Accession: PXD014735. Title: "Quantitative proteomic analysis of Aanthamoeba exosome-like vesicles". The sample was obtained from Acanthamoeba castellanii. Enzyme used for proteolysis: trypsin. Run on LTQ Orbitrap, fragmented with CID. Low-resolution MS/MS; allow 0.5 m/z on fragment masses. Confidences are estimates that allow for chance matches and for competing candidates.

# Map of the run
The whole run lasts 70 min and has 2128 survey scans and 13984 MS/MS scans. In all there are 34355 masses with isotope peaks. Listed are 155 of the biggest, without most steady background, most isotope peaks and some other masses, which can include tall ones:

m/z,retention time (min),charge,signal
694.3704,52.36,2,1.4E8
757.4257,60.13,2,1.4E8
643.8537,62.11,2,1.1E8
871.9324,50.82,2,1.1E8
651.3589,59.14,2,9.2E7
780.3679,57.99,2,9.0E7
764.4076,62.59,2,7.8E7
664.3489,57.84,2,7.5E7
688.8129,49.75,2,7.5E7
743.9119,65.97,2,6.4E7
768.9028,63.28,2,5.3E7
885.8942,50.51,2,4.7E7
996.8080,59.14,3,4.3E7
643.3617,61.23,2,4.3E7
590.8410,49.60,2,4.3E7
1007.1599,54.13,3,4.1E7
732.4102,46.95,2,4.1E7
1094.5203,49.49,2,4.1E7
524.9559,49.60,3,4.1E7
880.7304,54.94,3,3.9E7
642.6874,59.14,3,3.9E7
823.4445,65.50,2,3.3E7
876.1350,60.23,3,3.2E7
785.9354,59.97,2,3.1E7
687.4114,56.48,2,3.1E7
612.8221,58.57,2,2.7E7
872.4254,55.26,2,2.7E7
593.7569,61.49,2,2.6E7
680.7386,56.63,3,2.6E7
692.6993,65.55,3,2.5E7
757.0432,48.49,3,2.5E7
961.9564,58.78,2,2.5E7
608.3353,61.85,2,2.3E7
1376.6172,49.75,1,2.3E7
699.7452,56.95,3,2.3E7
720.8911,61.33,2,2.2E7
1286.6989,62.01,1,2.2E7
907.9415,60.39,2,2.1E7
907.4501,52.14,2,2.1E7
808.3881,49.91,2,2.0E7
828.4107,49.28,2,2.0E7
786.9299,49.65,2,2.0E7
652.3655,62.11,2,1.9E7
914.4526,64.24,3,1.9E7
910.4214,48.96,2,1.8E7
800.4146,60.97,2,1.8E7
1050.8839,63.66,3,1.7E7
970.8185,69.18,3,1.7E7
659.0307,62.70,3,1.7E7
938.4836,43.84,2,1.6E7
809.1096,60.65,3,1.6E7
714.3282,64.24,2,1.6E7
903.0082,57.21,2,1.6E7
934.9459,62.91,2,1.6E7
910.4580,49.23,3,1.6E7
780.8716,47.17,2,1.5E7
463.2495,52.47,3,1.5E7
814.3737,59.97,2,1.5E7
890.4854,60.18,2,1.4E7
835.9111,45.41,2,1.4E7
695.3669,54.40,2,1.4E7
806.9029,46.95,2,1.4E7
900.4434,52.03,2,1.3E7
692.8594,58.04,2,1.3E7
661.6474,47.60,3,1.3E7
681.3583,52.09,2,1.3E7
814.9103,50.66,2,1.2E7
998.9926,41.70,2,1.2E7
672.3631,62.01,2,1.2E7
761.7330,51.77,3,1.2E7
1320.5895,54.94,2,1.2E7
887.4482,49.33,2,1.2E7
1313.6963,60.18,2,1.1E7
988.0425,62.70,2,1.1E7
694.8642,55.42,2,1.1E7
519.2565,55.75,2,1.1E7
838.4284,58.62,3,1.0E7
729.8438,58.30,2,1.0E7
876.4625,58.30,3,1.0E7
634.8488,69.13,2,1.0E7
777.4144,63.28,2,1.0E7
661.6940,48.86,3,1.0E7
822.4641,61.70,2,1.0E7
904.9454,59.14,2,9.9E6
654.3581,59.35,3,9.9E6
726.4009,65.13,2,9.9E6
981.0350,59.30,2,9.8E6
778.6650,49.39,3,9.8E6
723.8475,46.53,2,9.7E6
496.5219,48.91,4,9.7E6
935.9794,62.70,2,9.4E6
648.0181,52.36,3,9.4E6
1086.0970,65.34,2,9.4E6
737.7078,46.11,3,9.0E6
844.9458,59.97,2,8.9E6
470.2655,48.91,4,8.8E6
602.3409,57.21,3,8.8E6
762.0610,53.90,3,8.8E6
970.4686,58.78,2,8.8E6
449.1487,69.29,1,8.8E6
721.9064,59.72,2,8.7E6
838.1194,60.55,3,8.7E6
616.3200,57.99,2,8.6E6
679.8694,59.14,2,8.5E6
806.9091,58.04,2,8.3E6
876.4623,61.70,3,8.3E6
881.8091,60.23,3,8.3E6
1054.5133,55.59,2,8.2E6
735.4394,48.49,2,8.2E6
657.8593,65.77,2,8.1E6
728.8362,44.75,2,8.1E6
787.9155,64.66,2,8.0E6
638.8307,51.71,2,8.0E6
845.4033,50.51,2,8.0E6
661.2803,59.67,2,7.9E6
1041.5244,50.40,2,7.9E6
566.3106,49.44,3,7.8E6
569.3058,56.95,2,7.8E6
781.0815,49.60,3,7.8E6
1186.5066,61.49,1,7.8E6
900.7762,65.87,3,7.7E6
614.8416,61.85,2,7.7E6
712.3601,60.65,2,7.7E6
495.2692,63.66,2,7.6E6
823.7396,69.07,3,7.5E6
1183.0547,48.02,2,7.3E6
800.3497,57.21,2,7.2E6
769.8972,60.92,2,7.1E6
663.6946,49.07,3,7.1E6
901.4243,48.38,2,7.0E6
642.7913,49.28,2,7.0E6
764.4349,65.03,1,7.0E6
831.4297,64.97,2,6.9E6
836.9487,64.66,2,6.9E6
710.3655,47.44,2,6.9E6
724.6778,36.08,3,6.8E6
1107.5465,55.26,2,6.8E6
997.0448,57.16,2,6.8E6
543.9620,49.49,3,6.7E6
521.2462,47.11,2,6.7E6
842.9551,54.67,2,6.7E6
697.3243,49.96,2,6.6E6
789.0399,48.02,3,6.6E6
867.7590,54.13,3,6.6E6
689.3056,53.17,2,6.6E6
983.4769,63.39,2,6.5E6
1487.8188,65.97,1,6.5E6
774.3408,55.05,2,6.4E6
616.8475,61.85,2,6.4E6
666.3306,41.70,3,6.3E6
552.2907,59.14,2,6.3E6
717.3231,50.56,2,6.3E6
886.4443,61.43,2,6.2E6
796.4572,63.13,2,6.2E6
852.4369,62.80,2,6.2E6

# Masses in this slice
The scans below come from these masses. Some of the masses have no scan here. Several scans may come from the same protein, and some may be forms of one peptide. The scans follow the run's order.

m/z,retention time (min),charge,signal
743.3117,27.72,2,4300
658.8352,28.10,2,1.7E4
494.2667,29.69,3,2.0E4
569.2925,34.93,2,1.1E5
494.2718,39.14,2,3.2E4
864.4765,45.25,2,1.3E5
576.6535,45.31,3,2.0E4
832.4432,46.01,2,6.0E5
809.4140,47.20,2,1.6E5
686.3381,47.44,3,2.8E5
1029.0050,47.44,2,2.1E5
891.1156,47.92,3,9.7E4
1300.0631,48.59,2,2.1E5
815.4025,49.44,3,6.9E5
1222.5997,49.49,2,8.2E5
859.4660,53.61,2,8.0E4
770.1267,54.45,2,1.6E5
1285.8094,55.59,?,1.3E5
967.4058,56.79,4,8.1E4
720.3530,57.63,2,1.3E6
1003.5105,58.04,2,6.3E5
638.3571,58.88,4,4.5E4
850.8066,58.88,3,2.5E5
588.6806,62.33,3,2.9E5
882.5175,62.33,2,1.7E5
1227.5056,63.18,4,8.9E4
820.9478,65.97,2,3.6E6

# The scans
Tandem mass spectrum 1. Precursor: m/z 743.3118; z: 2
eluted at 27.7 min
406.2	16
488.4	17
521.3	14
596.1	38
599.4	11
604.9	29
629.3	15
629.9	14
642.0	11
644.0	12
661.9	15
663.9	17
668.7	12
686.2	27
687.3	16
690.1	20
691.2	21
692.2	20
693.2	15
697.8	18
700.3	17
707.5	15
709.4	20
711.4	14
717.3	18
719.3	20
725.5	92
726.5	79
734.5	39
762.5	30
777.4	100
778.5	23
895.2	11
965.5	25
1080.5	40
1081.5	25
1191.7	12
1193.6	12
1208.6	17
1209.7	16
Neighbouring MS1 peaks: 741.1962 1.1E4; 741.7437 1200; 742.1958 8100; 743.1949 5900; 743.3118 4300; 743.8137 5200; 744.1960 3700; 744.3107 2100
Fragment assignments:
- y7, 777.4
- y9, 965.5
- y10, 1080.5
- y11, 1208.6
- y11 2+, 604.9
- b3, 406.2
- b4, 521.3
- b6, 709.4
- b6-H2O, 691.2
- prec-H2O 2+, 734.5
- y7 iso1, 778.5
- y10 iso1, 1081.5
- y11 iso1, 1209.7
Likeliest peptide: NYQDGMSDDEAIK - very strong
Source protein: Proteasome subunit alpha type (ACA1_174500, L8HGV0)

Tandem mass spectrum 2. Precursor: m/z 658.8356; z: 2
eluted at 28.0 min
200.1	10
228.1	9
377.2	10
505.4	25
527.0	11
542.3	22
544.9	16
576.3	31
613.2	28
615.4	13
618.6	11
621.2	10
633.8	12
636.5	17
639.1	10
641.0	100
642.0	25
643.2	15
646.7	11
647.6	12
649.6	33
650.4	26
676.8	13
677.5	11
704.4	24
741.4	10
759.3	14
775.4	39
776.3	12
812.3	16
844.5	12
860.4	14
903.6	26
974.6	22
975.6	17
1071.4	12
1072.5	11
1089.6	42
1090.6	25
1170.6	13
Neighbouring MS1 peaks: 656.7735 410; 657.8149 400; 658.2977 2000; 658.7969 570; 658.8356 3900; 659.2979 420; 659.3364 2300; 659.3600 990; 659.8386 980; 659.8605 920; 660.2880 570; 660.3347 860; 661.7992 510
Fragment assignments:
- y3, 377.2
- y4, 505.4
- y5, 576.3
- y6, 704.4
- y7, 775.4
- y8, 903.6
- y9, 974.6
- y10, 1089.6
- b2, 228.1
- b5, 542.3
- b6, 613.2
- b7, 741.4
- b8, 812.3
- b10, 1071.4
- b11, 1170.6
- a2, 200.1
- prec-H2O 2+, 649.6
- y7 iso1, 776.3
- y9 iso1, 975.6
- y10 iso1, 1090.6
Likeliest peptide: NLDAQAQAQMVK - very strong
Source protein: Inosine5'-monophosphate dehydrogenase (ACA1_376800, L8HGD4)

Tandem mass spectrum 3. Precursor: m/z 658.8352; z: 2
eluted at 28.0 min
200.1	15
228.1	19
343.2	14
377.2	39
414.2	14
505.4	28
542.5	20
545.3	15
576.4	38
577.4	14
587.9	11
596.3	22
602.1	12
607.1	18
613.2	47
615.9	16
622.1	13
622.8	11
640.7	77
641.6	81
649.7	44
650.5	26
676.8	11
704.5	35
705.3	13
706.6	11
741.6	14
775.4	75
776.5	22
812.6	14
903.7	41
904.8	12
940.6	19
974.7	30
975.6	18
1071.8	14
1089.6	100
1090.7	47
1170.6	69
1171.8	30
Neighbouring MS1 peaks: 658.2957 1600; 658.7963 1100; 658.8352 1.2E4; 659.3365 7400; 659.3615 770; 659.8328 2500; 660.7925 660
The same precursor as scan 2 and at about the same time. Recurring here: scan 2's y3, y4, y5, y6, y7, y8, y9 and y10.
Fragment assignments:
- y3, 377.2
- y4, 505.4
- y5, 576.4
- y6, 704.5
- y7, 775.4
- y8, 903.7
- y9, 974.7
- y10, 1089.6
- y10 2+, 545.3
- y11 2+, 602.1
- b2, 228.1
- b3, 343.2
- b4, 414.2
- b5, 542.5
- b6, 613.2
- b7, 741.6
- b8, 812.6
- b9, 940.6
- b11, 1170.6
- b6-NH3, 596.3
- a2, 200.1
- b10 or y10-H2O, 1071.8
- prec-H2O 2+, 649.7
- y5 iso1, 577.4
- y6 iso1, 705.3
- y7 iso1, 776.5
- y8 iso1, 904.8
- y9 iso1, 975.6
- y10 iso1, 1090.7
- b11 iso1, 1171.8
Likeliest peptide: NLDAQAQAQMVK - very strong
Source protein: Inosine5'-monophosphate dehydrogenase (ACA1_376800, L8HGD4)

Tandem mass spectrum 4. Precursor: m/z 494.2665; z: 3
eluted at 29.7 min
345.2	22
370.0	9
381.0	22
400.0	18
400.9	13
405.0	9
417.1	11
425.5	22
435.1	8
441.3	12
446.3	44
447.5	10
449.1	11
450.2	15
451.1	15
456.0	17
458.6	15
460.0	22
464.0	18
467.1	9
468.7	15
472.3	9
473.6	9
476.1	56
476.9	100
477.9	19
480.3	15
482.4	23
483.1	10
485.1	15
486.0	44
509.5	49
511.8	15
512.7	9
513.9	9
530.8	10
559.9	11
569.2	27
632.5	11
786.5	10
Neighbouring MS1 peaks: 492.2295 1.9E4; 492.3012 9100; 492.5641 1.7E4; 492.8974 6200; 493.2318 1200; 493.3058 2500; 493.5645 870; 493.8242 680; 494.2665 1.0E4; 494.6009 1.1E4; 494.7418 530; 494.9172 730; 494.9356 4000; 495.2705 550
Fragment assignments: none
Likeliest peptide: unassigned

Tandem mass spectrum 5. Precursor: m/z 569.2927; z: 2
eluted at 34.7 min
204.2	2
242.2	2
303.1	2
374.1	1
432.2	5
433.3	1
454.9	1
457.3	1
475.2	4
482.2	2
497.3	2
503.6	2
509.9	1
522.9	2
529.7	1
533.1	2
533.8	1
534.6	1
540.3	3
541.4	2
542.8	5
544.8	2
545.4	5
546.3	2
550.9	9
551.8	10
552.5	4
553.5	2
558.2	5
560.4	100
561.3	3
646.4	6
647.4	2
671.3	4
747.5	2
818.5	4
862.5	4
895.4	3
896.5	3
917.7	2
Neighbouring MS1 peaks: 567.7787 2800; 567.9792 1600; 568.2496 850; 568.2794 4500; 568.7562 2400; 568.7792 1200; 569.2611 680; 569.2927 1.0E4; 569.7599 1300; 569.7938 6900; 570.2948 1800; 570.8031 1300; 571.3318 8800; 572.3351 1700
Fragment assignments:
- y2, 204.2
- y3, 303.1
- y4, 432.2
- y5, 545.4
- y6, 646.4
- y7, 747.5
- y8, 862.5
- b4-NH3, 475.2
- b7-NH3, 818.5
- prec-H2O 2+, 560.4
- y4 iso1, 433.3
- y5 iso1, 546.3
- y6 iso1, 647.4
Likeliest peptide: QFDTTLEVGK - very strong
Source protein: Uncharacterized protein (ACA1_332470, L8GLH9)

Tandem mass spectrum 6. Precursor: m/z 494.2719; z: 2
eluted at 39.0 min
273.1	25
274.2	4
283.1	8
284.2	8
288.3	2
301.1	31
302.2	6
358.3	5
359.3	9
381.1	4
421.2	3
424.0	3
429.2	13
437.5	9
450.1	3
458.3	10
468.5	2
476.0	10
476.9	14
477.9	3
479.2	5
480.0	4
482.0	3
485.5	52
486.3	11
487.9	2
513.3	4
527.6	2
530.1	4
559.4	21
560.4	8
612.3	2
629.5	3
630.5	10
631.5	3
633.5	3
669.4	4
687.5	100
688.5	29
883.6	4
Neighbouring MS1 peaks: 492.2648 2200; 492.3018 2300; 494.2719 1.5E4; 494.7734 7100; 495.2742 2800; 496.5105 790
Fragment assignments:
- y2, 288.3
- y3, 359.3
- y4, 458.3
- y5, 559.4
- y6, 630.5
- y7, 687.5
- y8 2+, 437.5
- b2, 301.1
- b3, 358.3
- b4, 429.2
- b6, 629.5
- y7-H2O, 669.4
- b2-H2O, 283.1
- b5-NH3, 513.3
- b6-NH3, 612.3
- a2, 273.1
- prec-H2O 2+, 485.5
- y5 iso1, 560.4
- y6 iso1, 631.5
- y7 iso1, 688.5
Likeliest peptide: NWGATVALR - very strong
Source protein: Membrane-associated protein (ACA1_052620, L8H7Y0)

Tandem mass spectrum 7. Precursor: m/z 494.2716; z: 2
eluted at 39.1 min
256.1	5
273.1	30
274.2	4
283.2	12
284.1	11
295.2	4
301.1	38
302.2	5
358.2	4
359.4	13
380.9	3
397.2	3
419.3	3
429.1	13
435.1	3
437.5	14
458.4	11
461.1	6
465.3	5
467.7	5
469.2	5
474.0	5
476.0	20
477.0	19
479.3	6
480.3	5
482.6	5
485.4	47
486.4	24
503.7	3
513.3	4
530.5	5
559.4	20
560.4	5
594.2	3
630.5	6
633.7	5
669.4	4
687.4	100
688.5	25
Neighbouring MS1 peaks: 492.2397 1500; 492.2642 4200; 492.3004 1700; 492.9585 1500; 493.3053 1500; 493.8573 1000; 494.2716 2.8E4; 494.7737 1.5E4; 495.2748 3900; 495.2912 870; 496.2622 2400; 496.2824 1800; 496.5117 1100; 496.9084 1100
The same precursor as scan 6 and at about the same time. The peaks in common include that scan's b2, b3, y3, y4, y5, y6, y7 and y8 2+.
Fragment assignments:
- y3, 359.4
- y4, 458.4
- y5, 559.4
- y6, 630.5
- y7, 687.4
- y8 2+, 437.5
- b2, 301.1
- b3, 358.2
- y7-H2O, 669.4
- b2-H2O, 283.2
- b5-NH3, 513.3
- a2, 273.1
- prec-H2O 2+, 485.4
- y5 iso1, 560.4
- y7 iso1, 688.5
Likeliest peptide: NWGATVALR - very strong
Source protein: Membrane-associated protein (ACA1_052620, L8H7Y0)

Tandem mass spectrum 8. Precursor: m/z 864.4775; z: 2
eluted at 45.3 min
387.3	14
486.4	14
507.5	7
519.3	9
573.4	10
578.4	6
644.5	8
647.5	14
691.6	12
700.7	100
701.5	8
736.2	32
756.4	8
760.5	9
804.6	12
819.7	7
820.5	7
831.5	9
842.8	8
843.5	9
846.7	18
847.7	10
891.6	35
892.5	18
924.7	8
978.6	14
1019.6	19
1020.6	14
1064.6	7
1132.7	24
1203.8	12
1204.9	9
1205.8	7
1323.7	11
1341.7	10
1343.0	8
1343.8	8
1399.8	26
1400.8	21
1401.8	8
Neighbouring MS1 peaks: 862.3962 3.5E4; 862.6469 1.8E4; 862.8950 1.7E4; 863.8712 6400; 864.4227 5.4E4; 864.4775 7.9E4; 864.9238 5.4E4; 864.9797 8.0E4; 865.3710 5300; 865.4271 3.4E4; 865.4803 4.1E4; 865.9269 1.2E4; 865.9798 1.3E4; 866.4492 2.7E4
Fragment assignments:
- y3, 387.3
- y4, 486.4
- y5, 573.4
- y6, 644.5
- y7, 804.6
- y8, 891.6
- y9, 1019.6
- y10, 1132.7
- y11, 1203.8
- y13, 1399.8
- y13 2+, 700.7
- y14 2+, 736.2
- b10, 924.7
- b14, 1341.7
- b6-H2O, 507.5
- b7-H2O, 578.4
- b9-NH3, 820.5
- b14-H2O, 1323.7
- y13-H2O 2+ or b8-H2O, 691.6
- y8 iso1, 892.5
- y9 iso1, 1020.6
- y11 iso1, 1204.9
- y13 iso1, 1400.8
Likeliest peptide: ASVAPVALQSC(+57.02)ASVIVR - very strong
Source protein: Membrane-associated protein (ACA1_052620, L8H7Y0)

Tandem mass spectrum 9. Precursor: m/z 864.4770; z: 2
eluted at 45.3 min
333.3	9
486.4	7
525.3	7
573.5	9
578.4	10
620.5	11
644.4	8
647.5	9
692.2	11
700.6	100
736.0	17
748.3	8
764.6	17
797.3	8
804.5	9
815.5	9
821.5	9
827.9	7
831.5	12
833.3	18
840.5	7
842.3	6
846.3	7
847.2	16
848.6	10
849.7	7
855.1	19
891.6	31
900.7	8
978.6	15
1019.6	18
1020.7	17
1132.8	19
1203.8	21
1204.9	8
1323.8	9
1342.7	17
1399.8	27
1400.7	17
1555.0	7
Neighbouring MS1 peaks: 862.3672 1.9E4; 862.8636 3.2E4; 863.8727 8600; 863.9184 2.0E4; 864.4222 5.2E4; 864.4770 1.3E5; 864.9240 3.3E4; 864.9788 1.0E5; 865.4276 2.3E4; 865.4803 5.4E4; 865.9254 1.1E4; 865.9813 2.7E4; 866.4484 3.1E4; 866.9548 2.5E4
The same precursor as scan 8 and at about the same time. Recurring here: scan 8's y7, y8, y9, y10, y11, y13, y13 2+ and y14 2+.
Fragment assignments:
- y4, 486.4
- y5, 573.5
- y6, 644.4
- y7, 804.5
- y8, 891.6
- y9, 1019.6
- y10, 1132.8
- y11, 1203.8
- y13, 1399.8
- y13 2+, 700.6
- y14 2+, 736.0
- b6, 525.3
- b7-H2O, 578.4
- b14-H2O, 1323.8
- y11 iso1, 1204.9
- y13 iso1, 1400.7
Likeliest peptide: ASVAPVALQSC(+57.02)ASVIVR - very strong
Source protein: Membrane-associated protein (ACA1_052620, L8H7Y0)

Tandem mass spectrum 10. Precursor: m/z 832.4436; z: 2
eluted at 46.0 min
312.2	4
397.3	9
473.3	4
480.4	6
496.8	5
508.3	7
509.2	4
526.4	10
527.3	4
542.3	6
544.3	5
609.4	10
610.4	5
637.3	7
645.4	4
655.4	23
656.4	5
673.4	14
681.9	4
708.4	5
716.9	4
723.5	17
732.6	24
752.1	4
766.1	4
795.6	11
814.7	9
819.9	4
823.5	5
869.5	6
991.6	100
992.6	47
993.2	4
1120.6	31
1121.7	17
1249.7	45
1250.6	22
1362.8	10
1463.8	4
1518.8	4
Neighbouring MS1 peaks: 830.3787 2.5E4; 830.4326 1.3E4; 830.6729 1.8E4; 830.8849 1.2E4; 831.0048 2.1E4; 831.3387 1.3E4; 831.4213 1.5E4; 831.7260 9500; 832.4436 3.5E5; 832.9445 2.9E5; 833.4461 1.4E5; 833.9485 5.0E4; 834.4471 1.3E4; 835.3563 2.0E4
Fragment assignments:
- y4, 480.4
- y5, 609.4
- y6, 708.4
- y7, 795.6
- y9, 991.6
- y9 2+, 496.8
- y10, 1120.6
- y11, 1249.7
- y12, 1362.8
- y12 2+, 681.9
- y13, 1463.8
- y13 2+, 732.6
- b5, 544.3
- b6, 673.4
- b8, 869.5
- y13-H2O 2+, 723.5
- b4-H2O, 397.3
- b5-H2O, 526.4
- b6-H2O, 655.4
- a6, 645.4
- prec-H2O 2+, 823.5
- y5 iso1, 610.4
- y9 iso1, 992.6
- y10 iso1, 1121.7
- y11 iso1, 1250.6
Likeliest peptide: SLTIEEPVSVEYVAK - very strong
Source protein: Proteasome subunit alpha type (ACA1_174500, L8HGV0)

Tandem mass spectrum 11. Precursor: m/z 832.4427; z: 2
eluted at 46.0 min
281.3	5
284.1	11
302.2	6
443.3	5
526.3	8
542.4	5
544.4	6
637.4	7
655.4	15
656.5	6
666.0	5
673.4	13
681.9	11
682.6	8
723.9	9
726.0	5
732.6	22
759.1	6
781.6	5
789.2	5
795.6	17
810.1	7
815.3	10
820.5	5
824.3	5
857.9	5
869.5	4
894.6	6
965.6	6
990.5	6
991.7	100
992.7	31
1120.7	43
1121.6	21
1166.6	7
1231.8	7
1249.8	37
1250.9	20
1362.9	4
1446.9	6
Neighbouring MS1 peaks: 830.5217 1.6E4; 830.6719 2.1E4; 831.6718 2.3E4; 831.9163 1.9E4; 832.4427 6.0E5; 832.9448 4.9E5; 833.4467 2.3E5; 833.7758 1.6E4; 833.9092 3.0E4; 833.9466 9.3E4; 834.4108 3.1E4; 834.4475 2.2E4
The same precursor as scan 10 and at about the same time. The peaks in common include scan 10's b8, y7, y9, y10, y11, y12, y12 2+ and y13 2+.
Fragment assignments:
- y7, 795.6
- y8, 894.6
- y9, 991.7
- y10, 1120.7
- y11, 1249.8
- y12, 1362.9
- y12 2+, 681.9
- y13 2+, 732.6
- y14 2+, 789.2
- b3, 302.2
- b5, 544.4
- b6, 673.4
- b8, 869.5
- y11-H2O, 1231.8
- b5-H2O, 526.3
- b6-H2O, 655.4
- b11-H2O, 1166.6
- b6-H2O iso1, 656.5
- y9 iso1, 992.7
- y10 iso1, 1121.6
- y11 iso1, 1250.9
Likeliest peptide: SLTIEEPVSVEYVAK - very strong
Source protein: Proteasome subunit alpha type (ACA1_174500, L8HGV0)

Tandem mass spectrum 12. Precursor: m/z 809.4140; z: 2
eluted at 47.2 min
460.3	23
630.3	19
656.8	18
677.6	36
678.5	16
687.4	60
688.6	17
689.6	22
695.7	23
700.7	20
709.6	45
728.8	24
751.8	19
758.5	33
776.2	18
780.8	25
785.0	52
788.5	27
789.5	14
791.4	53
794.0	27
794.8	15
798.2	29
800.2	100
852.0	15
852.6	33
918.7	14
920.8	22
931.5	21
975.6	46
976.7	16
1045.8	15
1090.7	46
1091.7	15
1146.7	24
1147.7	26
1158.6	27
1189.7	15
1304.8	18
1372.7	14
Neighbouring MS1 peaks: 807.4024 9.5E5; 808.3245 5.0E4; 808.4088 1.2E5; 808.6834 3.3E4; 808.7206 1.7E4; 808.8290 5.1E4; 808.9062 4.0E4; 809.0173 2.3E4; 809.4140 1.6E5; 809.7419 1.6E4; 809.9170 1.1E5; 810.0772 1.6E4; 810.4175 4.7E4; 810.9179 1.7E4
Fragment assignments:
- y4, 460.3
- y7, 687.4
- y8, 758.5
- y9, 918.7
- y10, 975.6
- y11, 1090.7
- y12, 1189.7
- y13, 1304.8
- y14 2+, 709.6
- b9, 931.5
- b12, 1158.6
- b14, 1372.7
- prec-H2O 2+, 800.2
- y7 iso1, 688.6
- y10 iso1, 976.7
- y11 iso1, 1091.7
Likeliest peptide: SLIDVDGC(+57.02)AGGLTIAR - very strong
Source protein: Membrane-associated protein (ACA1_052620, L8H7Y0)

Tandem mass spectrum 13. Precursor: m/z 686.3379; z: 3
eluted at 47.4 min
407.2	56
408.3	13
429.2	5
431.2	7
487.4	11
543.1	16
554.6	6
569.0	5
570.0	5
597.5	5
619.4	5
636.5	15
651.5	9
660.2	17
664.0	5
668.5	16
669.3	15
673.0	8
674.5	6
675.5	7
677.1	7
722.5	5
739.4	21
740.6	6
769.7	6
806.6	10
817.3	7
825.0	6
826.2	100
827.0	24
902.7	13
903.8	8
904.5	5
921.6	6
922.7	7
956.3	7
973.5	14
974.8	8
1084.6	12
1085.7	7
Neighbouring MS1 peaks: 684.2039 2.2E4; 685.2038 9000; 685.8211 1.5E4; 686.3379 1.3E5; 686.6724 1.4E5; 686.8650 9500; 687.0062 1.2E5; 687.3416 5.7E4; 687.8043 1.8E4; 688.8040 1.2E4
Fragment assignments:
- y3, 407.2
- y7, 806.6
- y8, 921.6
- y9, 1084.6
- y9 2+, 543.1
- y11 2+, 660.2
- b5, 597.5
- b6, 668.5
- b7, 739.4
- b8, 902.7
- b9, 973.5
- b9 2+, 487.4
- b10 2+, 569.0
- b15 2+, 826.2
- b6-NH3 or y11-NH3 2+, 651.5
- y3 iso1, 408.3
- b8 iso1, 903.8
- y9 iso1, 1085.7
Likeliest peptide: NQIQLAAYAYDDGNIPYK - strong
Source protein: Uncharacterized protein (ACA1_332470, L8GLH9)

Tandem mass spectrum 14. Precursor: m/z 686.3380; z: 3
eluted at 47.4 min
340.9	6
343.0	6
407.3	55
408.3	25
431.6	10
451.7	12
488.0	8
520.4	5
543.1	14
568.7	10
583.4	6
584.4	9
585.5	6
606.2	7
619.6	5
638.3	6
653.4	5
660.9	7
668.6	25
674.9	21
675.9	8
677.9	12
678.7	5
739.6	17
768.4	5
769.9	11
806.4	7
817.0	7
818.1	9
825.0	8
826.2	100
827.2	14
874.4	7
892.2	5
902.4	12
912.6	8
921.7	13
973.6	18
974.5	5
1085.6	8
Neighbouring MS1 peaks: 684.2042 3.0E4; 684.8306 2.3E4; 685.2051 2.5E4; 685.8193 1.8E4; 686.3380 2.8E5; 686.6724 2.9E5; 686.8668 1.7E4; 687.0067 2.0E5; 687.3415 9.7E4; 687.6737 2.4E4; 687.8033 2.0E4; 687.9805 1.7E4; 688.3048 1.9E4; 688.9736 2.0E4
Same precursor as scan 13 and at about the same time. Shared peaks include that scan's b8, b9, b10 2+, b15 2+, y3, y7, y8 and y9 2+.
Fragment assignments:
- y3, 407.3
- y4, 520.4
- y7, 806.4
- y8, 921.7
- y9 2+, 543.1
- b6, 668.6
- b7, 739.6
- b8, 902.4
- b9, 973.6
- b10 2+, 568.7
- b15 2+, 826.2
- b12-H2O 2+, 674.9
- b15-H2O 2+, 817.0
- b9 iso1, 974.5
Likeliest peptide: NQIQLAAYAYDDGNIPYK - strong
Source protein: Uncharacterized protein (ACA1_332470, L8GLH9)

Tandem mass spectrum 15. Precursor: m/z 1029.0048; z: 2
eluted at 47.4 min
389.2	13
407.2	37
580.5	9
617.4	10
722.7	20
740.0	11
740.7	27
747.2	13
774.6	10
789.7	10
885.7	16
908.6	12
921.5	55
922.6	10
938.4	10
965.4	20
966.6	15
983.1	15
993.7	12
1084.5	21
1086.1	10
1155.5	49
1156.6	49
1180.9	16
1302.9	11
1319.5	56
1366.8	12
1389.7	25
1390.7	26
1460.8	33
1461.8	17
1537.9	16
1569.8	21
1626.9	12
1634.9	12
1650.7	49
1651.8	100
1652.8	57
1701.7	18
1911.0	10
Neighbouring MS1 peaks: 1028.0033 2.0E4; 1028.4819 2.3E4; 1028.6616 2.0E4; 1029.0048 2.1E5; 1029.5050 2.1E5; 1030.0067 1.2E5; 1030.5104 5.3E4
The same neutral mass as scan 13, at another charge and at about the same time. Recurring here: scan 13's y3, y8 and y9.
Fragment assignments:
- y3, 407.2
- y8, 921.5
- y9, 1084.5
- y10, 1155.5
- y12, 1389.7
- y13, 1460.8
- y15, 1701.7
- b12, 1366.8
- b14, 1537.9
- b15, 1650.7
- b17, 1911.0
- y3-H2O, 389.2
- y5-NH3, 617.4
- b5-NH3, 580.5
- b8-NH3, 885.7
- y8 iso1, 922.6
- y12 iso1, 1390.7
- y13 iso1, 1461.8
Likeliest peptide: NQIQLAAYAYDDGNIPYK - very strong
Source protein: Uncharacterized protein (ACA1_332470, L8GLH9)

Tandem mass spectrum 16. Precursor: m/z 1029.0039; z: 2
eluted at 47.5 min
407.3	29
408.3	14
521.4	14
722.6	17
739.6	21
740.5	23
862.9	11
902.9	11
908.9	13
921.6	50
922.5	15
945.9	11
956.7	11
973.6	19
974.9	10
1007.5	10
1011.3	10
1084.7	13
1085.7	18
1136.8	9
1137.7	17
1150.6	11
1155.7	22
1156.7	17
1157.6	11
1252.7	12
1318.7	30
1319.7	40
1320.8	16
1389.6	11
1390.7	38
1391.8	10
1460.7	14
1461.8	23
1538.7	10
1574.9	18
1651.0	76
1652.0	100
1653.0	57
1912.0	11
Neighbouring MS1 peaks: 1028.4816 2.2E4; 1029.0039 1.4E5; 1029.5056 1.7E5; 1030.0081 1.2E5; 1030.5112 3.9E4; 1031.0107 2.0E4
Same neutral mass as scan 14, at another charge and at about the same time. Shared peaks include that scan's b7, b9, y3 and y8.
Fragment assignments:
- y3, 407.3
- y8, 921.6
- y9, 1084.7
- y10, 1155.7
- y11, 1318.7
- y13, 1460.7
- b7, 739.6
- b9, 973.6
- b10, 1136.8
- b15, 1651.0
- y10-H2O, 1137.7
- b7-NH3, 722.6
- b9-NH3, 956.7
- y8 iso1, 922.5
- y10 iso1, 1156.7
Likeliest peptide: NQIQLAAYAYDDGNIPYK - strong
Source protein: Uncharacterized protein (ACA1_332470, L8GLH9)

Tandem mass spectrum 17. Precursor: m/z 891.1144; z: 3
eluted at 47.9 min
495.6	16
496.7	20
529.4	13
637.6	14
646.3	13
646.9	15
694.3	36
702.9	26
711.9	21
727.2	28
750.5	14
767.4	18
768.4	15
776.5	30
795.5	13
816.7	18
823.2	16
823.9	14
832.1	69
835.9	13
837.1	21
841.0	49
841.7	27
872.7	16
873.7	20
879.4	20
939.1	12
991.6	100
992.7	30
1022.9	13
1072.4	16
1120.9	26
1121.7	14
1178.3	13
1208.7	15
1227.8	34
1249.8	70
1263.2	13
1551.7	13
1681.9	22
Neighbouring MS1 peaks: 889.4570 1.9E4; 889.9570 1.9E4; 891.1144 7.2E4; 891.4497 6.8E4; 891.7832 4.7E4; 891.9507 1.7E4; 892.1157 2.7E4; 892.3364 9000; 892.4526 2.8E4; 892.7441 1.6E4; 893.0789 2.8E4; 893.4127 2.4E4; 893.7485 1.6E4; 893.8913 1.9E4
Compared with scan 10, the neutral mass is about 1007.45 Da heavier. Shared peaks include that scan's y7, y9, y9 2+, y10 and y11. Moved by the same mass: scan 10's b5 to 1551.7 (b13 here).
Fragment assignments:
- y7, 795.5
- y9, 991.6
- y9 2+, 496.7
- y10, 1120.9
- y11, 1249.8
- b10, 1208.7
- b12 2+, 711.9
- b13, 1551.7
- b13 2+, 776.5
- b14 2+, 841.0
- b16 2+, 939.1
- b20 2+, 1178.3
- b21 2+, 1227.8
- b22 2+, 1263.2
- b11-H2O 2+, 646.3
- b12-H2O 2+, 702.9
- b13-H2O 2+, 767.4
- b14-H2O 2+ or y15 2+, 832.1
- y9 iso1, 992.7
- y10 iso1, 1121.7
Likeliest peptide: ARLEC(+57.02)QSYSLTIEEPVSVEYVAK - strong
Source protein: Proteasome subunit alpha type (ACA1_174500, L8HGV0)

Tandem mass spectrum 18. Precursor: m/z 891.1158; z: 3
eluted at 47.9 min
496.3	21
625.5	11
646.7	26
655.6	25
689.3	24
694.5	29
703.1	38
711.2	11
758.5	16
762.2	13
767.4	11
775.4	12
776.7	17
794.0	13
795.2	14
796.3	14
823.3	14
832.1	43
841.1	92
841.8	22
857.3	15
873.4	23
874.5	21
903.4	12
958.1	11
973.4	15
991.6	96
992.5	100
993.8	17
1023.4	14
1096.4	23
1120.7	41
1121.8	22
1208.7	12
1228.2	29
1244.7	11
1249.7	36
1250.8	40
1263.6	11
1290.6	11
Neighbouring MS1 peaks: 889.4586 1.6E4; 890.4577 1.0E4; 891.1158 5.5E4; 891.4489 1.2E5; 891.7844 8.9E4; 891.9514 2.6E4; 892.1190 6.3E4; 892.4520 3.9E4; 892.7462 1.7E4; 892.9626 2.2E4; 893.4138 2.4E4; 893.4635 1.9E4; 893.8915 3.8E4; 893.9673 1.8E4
Same precursor as scan 17 and at about the same time. Shared peaks include that scan's b10, b13 2+, b14 2+, y9, y10 and y11.
Fragment assignments:
- y9, 991.6
- y10, 1120.7
- y11, 1249.7
- y11 2+, 625.5
- b6, 758.5
- b10, 1208.7
- b11 2+, 655.6
- b13 2+, 776.7
- b14 2+, 841.1
- b12-H2O 2+, 703.1
- b13-H2O 2+, 767.4
- b14-H2O 2+ or y15 2+, 832.1
- y10 iso1, 1121.8
Likeliest peptide: ARLEC(+57.02)QSYSLTIEEPVSVEYVAK - strong
Source protein: Proteasome subunit alpha type (ACA1_174500, L8HGV0)

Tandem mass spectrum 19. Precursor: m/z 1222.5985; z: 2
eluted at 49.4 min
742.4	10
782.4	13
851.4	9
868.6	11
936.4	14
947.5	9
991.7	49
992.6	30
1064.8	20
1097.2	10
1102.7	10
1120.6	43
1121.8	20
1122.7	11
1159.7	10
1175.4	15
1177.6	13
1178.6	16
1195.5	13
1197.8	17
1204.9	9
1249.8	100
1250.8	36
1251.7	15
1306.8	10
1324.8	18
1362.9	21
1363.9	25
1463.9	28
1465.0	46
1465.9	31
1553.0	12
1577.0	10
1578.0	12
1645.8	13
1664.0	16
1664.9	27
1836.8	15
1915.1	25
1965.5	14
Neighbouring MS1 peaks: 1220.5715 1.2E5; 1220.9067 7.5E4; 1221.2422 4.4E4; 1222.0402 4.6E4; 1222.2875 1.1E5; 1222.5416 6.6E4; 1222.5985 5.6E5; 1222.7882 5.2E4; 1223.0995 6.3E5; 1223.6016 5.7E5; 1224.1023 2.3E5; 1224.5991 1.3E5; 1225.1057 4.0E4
Against scan 17, this peptide measures about 227.14 Da lighter. Shared peaks include scan 17's y9, y10 and y11. Moved by the same mass: scan 17's b13 to 1324.8 (b11 here).
Fragment assignments:
- y9, 991.7
- y10, 1120.6
- y11, 1249.8
- y12, 1362.9
- y13, 1463.9
- y14, 1577.0
- y15, 1664.0
- b7, 868.6
- b10, 1195.5
- b11, 1324.8
- y10-H2O, 1102.7
- b7-NH3, 851.4
- b10-H2O, 1177.6
- b10-NH3, 1178.6
- b11-H2O, 1306.8
- y9 iso1, 992.6
- y11 iso1, 1250.8
- y14 iso1, 1578.0
Likeliest peptide: LEC(+57.02)QSYSLTIEEPVSVEYVAK - strong
Source protein: Proteasome subunit alpha type (ACA1_174500, L8HGV0)

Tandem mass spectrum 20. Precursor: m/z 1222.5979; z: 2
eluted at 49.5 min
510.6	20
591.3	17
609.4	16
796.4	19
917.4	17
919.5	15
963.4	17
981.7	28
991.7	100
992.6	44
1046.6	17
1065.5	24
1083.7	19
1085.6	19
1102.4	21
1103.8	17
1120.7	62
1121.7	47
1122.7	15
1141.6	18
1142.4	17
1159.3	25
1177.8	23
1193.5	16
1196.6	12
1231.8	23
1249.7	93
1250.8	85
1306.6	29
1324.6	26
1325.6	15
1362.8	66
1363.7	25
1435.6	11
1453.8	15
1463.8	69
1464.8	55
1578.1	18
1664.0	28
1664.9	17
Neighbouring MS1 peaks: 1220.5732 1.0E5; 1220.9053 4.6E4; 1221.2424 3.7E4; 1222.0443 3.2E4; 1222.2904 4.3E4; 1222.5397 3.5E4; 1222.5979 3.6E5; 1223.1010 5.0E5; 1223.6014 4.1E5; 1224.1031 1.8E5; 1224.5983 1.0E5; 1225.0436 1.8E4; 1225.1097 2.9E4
The same precursor as scan 19 and at about the same time. Recurring here: that scan's b11, y9, y10, y11, y12, y13 and y15.
Fragment assignments:
- y5, 609.4
- y9, 991.7
- y10, 1120.7
- y11, 1249.7
- y12, 1362.8
- y13, 1463.8
- y15, 1664.0
- b11, 1324.6
- b12, 1453.8
- y5-H2O, 591.3
- b8-H2O, 963.4
- b9-NH3, 1065.5
- b11-H2O, 1306.6
- b12-H2O, 1435.6
- y9 iso1, 992.6
- y10 iso1, 1121.7
- y11 iso1, 1250.8
- b11 iso1, 1325.6
- y12 iso1, 1363.7
- y13 iso1, 1464.8
- y15 iso1, 1664.9
Likeliest peptide: LEC(+57.02)QSYSLTIEEPVSVEYVAK - strong
Source protein: Proteasome subunit alpha type (ACA1_174500, L8HGV0)

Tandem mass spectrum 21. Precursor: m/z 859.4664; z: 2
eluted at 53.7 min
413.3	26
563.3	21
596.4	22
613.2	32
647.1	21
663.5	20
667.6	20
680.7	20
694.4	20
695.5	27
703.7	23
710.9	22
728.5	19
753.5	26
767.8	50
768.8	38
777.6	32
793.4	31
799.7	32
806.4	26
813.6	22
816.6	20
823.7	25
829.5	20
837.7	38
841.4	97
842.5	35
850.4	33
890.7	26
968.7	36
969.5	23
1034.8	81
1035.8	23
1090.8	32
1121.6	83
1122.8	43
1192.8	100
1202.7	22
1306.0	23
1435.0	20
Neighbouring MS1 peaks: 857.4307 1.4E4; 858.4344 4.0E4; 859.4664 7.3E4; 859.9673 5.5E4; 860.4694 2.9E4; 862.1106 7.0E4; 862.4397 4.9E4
Fragment assignments:
- y5, 563.3
- y7, 777.6
- y8, 890.7
- y10, 1034.8
- y11, 1121.6
- y12, 1192.8
- y13, 1306.0
- y14, 1435.0
- b4, 413.3
- prec-H2O 2+, 850.4
- y10 iso1, 1035.8
Likeliest peptide: LGIELASGSIDVLDSTK - strong
Source protein: DUF4139 domain-containing protein (ACA1_230570, L8H928)

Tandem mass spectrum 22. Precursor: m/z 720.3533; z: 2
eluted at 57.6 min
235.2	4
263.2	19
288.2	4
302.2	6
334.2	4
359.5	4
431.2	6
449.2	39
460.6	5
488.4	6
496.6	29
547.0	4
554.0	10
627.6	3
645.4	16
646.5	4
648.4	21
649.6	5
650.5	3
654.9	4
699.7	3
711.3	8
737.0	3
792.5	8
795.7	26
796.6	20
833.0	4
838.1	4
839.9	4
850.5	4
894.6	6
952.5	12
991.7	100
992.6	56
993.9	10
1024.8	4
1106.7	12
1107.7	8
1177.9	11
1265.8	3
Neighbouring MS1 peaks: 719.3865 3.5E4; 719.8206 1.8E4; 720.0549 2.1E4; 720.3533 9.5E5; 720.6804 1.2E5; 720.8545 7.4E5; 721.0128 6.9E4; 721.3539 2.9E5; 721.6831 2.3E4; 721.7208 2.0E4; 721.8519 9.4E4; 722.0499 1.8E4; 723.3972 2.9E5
Fragment assignments:
- y2, 288.2
- y4, 488.4
- y5, 648.4
- y6, 795.7
- y7, 894.6
- y8, 991.7
- y8 2+, 496.6
- y9, 1106.7
- y9 2+, 554.0
- y10, 1177.9
- b2, 263.2
- b3, 334.2
- b4, 449.2
- b6, 645.4
- b7, 792.5
- b8, 952.5
- b11, 1265.8
- b4-H2O, 431.2
- a2, 235.2
- prec-H2O 2+, 711.3
- b6 iso1, 646.5
- y5 iso1, 649.6
- y8 iso1, 992.6
- y9 iso1, 1107.7
Likeliest peptide: FDADPVFC(+57.02)SLLR - very strong
Source protein: Glycoside hydrolase 15like protein (ACA1_329680, L8GHW7)

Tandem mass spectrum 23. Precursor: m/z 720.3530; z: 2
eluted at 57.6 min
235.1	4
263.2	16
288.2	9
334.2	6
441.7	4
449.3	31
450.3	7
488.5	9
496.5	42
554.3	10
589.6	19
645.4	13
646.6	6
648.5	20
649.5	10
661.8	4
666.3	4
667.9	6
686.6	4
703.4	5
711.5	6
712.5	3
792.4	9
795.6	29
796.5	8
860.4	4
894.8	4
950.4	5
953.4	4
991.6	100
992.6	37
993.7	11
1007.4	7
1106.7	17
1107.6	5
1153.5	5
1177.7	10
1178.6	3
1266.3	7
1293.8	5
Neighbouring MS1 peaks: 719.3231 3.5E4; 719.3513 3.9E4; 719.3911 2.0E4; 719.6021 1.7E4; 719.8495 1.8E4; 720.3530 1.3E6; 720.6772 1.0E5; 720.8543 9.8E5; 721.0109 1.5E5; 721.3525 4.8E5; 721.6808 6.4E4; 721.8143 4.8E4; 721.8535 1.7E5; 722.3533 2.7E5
The same precursor as scan 22 and at about the same time. Recurring here: that scan's y4, y5, y6, y8, y8 2+, y9, y9 2+ and y10.
Fragment assignments:
- y2, 288.2
- y4, 488.5
- y5, 648.5
- y6, 795.6
- y8, 991.6
- y8 2+, 496.5
- y9, 1106.7
- y9 2+, 554.3
- y10, 1177.7
- y10 2+, 589.6
- b2, 263.2
- b3, 334.2
- b4, 449.3
- b6, 645.4
- b7, 792.4
- a2, 235.1
- prec-H2O 2+, 711.5
- b4 iso1, 450.3
- b6 iso1, 646.6
- y5 iso1, 649.5
- y6 iso1, 796.5
- y8 iso1, 992.6
- y9 iso1, 1107.6
- y10 iso1, 1178.6
Likeliest peptide: FDADPVFC(+57.02)SLLR - very strong
Source protein: Glycoside hydrolase 15like protein (ACA1_329680, L8GHW7)

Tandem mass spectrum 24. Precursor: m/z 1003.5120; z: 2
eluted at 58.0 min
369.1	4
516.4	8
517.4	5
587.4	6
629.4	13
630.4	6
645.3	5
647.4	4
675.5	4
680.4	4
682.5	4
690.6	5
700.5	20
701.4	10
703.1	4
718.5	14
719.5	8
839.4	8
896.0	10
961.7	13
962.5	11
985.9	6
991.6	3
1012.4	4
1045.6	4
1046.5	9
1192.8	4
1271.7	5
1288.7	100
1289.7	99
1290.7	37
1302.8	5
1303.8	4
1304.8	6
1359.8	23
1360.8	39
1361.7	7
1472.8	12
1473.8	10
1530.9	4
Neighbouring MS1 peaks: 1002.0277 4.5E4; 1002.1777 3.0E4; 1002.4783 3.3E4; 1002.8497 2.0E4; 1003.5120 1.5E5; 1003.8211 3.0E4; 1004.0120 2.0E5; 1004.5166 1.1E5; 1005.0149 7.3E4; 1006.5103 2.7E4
Fragment assignments:
- y8, 961.7
- y11, 1288.7
- y12, 1359.8
- y12 2+, 680.4
- y13, 1472.8
- y15 2+, 839.4
- y16 2+, 896.0
- b6, 647.4
- b7, 718.5
- b10, 1045.6
- b14, 1530.9
- y10-H2O 2+, 587.4
- y11-NH3, 1271.7
- b5-H2O, 516.4
- b6-H2O, 629.4
- b7-H2O, 700.5
- a7, 690.6
- b7-H2O iso1, 701.4
- y11 iso1, 1289.7
- y13 iso1, 1473.8
Likeliest peptide: SEIGFLAPDDPQFIDTIK - strong
Source protein: Glycoside hydrolase 15like protein (ACA1_329680, L8GHW7)

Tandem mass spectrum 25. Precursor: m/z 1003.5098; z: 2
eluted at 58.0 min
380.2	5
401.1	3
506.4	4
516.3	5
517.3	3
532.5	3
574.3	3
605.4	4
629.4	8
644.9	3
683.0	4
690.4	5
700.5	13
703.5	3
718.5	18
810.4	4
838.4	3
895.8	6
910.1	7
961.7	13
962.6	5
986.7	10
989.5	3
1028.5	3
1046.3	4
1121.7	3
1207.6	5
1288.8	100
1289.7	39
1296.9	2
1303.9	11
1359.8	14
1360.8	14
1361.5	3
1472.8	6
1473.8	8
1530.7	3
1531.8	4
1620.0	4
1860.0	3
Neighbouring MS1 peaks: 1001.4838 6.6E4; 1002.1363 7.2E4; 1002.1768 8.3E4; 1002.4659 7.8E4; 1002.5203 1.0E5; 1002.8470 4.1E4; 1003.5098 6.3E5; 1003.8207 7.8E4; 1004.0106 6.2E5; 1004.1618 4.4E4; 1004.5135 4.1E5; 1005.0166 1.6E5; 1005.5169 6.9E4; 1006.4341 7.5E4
The same precursor as scan 24 and at about the same time. Shared peaks include scan 24's b7, y8, y11, y12, y13 and y16 2+.
Fragment assignments:
- y8, 961.7
- y11, 1288.8
- y11 2+, 644.9
- y12, 1359.8
- y13, 1472.8
- y14, 1620.0
- y16 2+, 895.8
- b7, 718.5
- b17, 1860.0
- b5-H2O, 516.3
- b6-H2O, 629.4
- b7-H2O, 700.5
- a5, 506.4
- a7, 690.4
- y8 iso1, 962.6
- y11 iso1, 1289.7
- y12 iso1, 1360.8
Likeliest peptide: SEIGFLAPDDPQFIDTIK - strong
Source protein: Glycoside hydrolase 15like protein (ACA1_329680, L8GHW7)

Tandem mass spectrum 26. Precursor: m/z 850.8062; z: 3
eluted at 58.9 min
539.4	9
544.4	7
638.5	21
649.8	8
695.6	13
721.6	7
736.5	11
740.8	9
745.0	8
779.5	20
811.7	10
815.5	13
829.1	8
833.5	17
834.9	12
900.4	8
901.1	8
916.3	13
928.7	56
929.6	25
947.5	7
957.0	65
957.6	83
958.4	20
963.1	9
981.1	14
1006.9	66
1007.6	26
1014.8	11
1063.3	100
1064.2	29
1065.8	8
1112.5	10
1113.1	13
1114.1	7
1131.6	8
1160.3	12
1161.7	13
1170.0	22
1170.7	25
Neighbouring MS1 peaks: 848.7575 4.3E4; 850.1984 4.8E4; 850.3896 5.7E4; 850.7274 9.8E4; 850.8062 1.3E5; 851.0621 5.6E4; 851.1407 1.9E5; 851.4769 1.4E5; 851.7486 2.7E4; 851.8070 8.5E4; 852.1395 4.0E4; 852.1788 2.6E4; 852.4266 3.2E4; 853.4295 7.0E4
Fragment assignments:
- y16 2+, 779.5
- y18 2+, 900.4
- y19 2+, 928.7
- y20 2+, 957.0
- y21 2+, 1006.9
- y22 2+, 1063.3
- y23 2+, 1112.5
- y24 2+, 1170.0
- b5, 539.4
- b6, 638.5
- b7, 695.6
- b22 2+, 1014.8
- y13-H2O 2+, 649.8
Likeliest peptide: VLNVLVGGIQAGLAHTGAGDIATFQK - strong
Source protein: Inosine5'-monophosphate dehydrogenase (ACA1_376800, L8HGD4)

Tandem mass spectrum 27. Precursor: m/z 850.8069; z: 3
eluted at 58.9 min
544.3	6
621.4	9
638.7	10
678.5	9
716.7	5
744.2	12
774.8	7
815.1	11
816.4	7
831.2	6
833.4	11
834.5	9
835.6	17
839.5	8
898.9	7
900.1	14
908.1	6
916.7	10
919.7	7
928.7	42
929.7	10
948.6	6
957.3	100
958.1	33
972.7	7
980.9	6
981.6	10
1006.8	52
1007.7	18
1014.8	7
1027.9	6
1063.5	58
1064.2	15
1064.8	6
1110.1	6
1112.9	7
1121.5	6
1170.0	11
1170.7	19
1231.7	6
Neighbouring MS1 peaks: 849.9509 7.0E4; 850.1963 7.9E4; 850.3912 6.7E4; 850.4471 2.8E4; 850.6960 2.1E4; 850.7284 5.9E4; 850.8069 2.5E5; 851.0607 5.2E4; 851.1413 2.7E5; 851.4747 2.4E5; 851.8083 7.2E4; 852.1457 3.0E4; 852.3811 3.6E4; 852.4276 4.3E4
Same precursor as scan 26 and at about the same time. Shared peaks include scan 26's b22 2+, y18 2+, y19 2+, y20 2+, y21 2+, y22 2+, y23 2+ and y24 2+.
Fragment assignments:
- y15 2+, 744.2
- y18 2+, 900.1
- y19 2+, 928.7
- y20 2+, 957.3
- y21 2+, 1006.8
- y22 2+, 1063.5
- y23 2+, 1112.9
- y24 2+, 1170.0
- b6, 638.7
- b11, 1064.8
- b22 2+, 1014.8
- y19-H2O 2+, 919.7
- b6-NH3, 621.4
- b7-NH3, 678.5
Likeliest peptide: VLNVLVGGIQAGLAHTGAGDIATFQK - strong
Source protein: Inosine5'-monophosphate dehydrogenase (ACA1_376800, L8HGD4)

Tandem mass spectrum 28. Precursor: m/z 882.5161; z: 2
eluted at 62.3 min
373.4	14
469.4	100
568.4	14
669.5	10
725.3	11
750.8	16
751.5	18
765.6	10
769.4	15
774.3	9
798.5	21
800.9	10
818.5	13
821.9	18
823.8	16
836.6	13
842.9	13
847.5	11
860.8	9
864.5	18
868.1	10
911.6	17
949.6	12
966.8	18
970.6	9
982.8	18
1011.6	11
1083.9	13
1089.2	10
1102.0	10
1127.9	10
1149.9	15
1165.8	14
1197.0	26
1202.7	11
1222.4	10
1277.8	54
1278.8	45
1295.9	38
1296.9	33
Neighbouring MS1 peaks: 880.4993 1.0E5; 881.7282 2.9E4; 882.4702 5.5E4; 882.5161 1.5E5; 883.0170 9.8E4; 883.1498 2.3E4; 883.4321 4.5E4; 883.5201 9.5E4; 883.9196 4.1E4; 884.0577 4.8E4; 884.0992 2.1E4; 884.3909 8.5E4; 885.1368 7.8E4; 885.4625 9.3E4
Fragment assignments:
- y5, 469.4
- y7, 669.5
- y8, 798.5
- y9, 911.6
- y10, 982.8
- y11, 1083.9
- y15 2+, 769.4
- b5, 568.4
- b9, 966.8
- b12, 1295.9
- b7-NH3, 765.6
- b8-NH3, 836.6
- b9-NH3, 949.6
- b11-NH3, 1165.8
- b12-H2O, 1277.8
- b12-H2O iso1, 1278.8
- b12 iso1, 1296.9
Likeliest peptide: ILNNLLTAIESIPPAGK - very strong
Source protein: Uncharacterized protein (ACA1_391570, L8GRL7)

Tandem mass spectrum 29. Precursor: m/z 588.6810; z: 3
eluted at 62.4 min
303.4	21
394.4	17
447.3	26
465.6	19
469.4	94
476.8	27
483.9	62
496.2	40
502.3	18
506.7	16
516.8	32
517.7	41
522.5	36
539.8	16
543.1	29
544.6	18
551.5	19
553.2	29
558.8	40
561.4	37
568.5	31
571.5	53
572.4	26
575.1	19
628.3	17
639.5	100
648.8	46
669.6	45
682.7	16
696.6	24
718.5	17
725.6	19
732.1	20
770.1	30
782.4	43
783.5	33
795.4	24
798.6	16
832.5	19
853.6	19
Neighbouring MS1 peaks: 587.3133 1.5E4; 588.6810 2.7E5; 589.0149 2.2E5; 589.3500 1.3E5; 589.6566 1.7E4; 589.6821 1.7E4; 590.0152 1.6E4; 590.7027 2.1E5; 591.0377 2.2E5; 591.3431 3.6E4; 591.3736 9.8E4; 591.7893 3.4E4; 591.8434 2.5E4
The same neutral mass as scan 28, in a different charge state and at about the same time. Shared peaks include that scan's b5, y5, y7 and y8.
Fragment assignments:
- y5, 469.4
- y7, 669.6
- y8, 798.6
- b5, 568.5
- b7, 782.4
- b8, 853.6
- b9 2+, 483.9
- b12 2+, 648.8
- b5-NH3, 551.5
- b12-H2O 2+, 639.5
Likeliest peptide: ILNNLLTAIESIPPAGK - strong
Source protein: Uncharacterized protein (ACA1_391570, L8GRL7)

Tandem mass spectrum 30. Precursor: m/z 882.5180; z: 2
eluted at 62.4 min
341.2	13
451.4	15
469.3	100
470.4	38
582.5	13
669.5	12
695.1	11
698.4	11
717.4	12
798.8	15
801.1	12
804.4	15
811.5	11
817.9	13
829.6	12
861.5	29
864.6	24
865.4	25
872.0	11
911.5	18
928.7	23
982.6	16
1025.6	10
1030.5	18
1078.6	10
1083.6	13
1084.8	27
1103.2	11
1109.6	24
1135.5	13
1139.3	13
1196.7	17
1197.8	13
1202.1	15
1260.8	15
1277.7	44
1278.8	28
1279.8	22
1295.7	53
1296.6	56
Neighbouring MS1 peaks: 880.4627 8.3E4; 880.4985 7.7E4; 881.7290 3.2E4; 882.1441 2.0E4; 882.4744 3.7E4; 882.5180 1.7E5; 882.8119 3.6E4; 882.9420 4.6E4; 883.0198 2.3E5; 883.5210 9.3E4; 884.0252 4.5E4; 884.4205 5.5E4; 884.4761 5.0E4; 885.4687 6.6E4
The same precursor as scan 28 and at about the same time. Recurring here: scan 28's b12, y5, y7, y9, y10 and y11.
Fragment assignments:
- y5, 469.3
- y6, 582.5
- y7, 669.5
- y9, 911.5
- y10, 982.6
- y11, 1083.6
- y12, 1196.7
- b3, 341.2
- b12, 1295.7
- b10-NH3, 1078.6
- b12-H2O, 1277.7
- y5 iso1, 470.4
- y12 iso1, 1197.8
Likeliest peptide: ILNNLLTAIESIPPAGK - very strong
Source protein: Uncharacterized protein (ACA1_391570, L8GRL7)

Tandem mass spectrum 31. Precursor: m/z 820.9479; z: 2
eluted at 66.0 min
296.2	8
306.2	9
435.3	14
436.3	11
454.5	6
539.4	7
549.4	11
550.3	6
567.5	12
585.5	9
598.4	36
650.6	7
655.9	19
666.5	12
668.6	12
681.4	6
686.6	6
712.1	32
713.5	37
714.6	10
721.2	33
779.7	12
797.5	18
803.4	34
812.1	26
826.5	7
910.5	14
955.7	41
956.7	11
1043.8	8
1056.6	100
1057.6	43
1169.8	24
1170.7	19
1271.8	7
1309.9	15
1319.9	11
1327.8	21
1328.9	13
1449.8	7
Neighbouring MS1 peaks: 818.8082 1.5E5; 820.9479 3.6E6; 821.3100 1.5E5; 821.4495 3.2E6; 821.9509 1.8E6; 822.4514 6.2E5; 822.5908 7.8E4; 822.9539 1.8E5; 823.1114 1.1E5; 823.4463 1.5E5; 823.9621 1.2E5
Fragment assignments: none
Likeliest peptide: no confident match

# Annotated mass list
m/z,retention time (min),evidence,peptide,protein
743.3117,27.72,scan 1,NYQDGMSDDEAIK,Proteasome subunit alpha type (L8HGV0)
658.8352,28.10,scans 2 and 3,NLDAQAQAQMVK,Inosine5'-monophosphate dehydrogenase (L8HGD4)
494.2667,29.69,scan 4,unknown,-
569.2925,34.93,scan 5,QFDTTLEVGK,Uncharacterized protein (L8GLH9)
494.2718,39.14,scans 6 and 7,NWGATVALR,Membrane-associated protein (L8H7Y0)
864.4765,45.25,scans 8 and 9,ASVAPVALQSC(+57.02)ASVIVR,Membrane-associated protein (L8H7Y0)
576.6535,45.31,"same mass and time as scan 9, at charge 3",ASVAPVALQSC(+57.02)ASVIVR,Membrane-associated protein (L8H7Y0)
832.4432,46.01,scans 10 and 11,SLTIEEPVSVEYVAK,Proteasome subunit alpha type (L8HGV0)
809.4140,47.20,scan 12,SLIDVDGC(+57.02)AGGLTIAR,Membrane-associated protein (L8H7Y0)
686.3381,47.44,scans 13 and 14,NQIQLAAYAYDDGNIPYK,Uncharacterized protein (L8GLH9)
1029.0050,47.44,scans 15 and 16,NQIQLAAYAYDDGNIPYK,Uncharacterized protein (L8GLH9)
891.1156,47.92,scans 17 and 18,ARLEC(+57.02)QSYSLTIEEPVSVEYVAK,Proteasome subunit alpha type (L8HGV0)
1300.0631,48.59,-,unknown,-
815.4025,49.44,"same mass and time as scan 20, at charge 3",LEC(+57.02)QSYSLTIEEPVSVEYVAK,Proteasome subunit alpha type (L8HGV0)
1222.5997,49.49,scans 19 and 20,LEC(+57.02)QSYSLTIEEPVSVEYVAK,Proteasome subunit alpha type (L8HGV0)
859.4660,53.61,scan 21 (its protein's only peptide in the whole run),LGIELASGSIDVLDSTK,DUF4139 domain-containing protein (L8H928) (rests on one peptide)
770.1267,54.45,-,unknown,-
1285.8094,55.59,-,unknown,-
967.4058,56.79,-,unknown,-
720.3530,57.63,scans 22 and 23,FDADPVFC(+57.02)SLLR,Glycoside hydrolase 15like protein (L8GHW7)
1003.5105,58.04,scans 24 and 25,SEIGFLAPDDPQFIDTIK,Glycoside hydrolase 15like protein (L8GHW7)
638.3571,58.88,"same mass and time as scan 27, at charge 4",VLNVLVGGIQAGLAHTGAGDIATFQK,Inosine5'-monophosphate dehydrogenase (L8HGD4)
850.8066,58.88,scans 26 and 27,VLNVLVGGIQAGLAHTGAGDIATFQK,Inosine5'-monophosphate dehydrogenase (L8HGD4)
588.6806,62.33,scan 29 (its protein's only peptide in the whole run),ILNNLLTAIESIPPAGK,Uncharacterized protein (L8GRL7) (rests on one peptide)
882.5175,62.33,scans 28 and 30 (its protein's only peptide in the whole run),ILNNLLTAIESIPPAGK,Uncharacterized protein (L8GRL7) (rests on one peptide)
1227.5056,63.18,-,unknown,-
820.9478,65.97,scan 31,unknown,-

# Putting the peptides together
- Scans 1, 10, 11, 17, 18, 19 and 20: 4 peptides of Proteasome subunit alpha type (ACA1_174500, L8HGV0). These scans cover residues 87-109 and 174-186 of its 244 residues.
- Scans 2, 3, 26 and 27: 2 peptides of Inosine5'-monophosphate dehydrogenase (ACA1_376800, L8HGD4). These scans cover residues 108-119 and 493-518 of its 543 residues.
- Scans 5, 13, 14, 15 and 16: 2 peptides of Uncharacterized protein (ACA1_332470, L8GLH9). These scans cover residues 114-131 and 138-147 of its 219 residues.
- Scans 6, 7, 8, 9 and 12: 3 peptides of Membrane-associated protein (ACA1_052620, L8H7Y0). These scans cover residues 148-164, 251-259 and 282-297 of its 724 residues.
- Scans 22, 23, 24 and 25: 2 peptides of Glycoside hydrolase 15like protein (ACA1_329680, L8GHW7). These scans cover residues 76-87 and 512-529 of its 630 residues.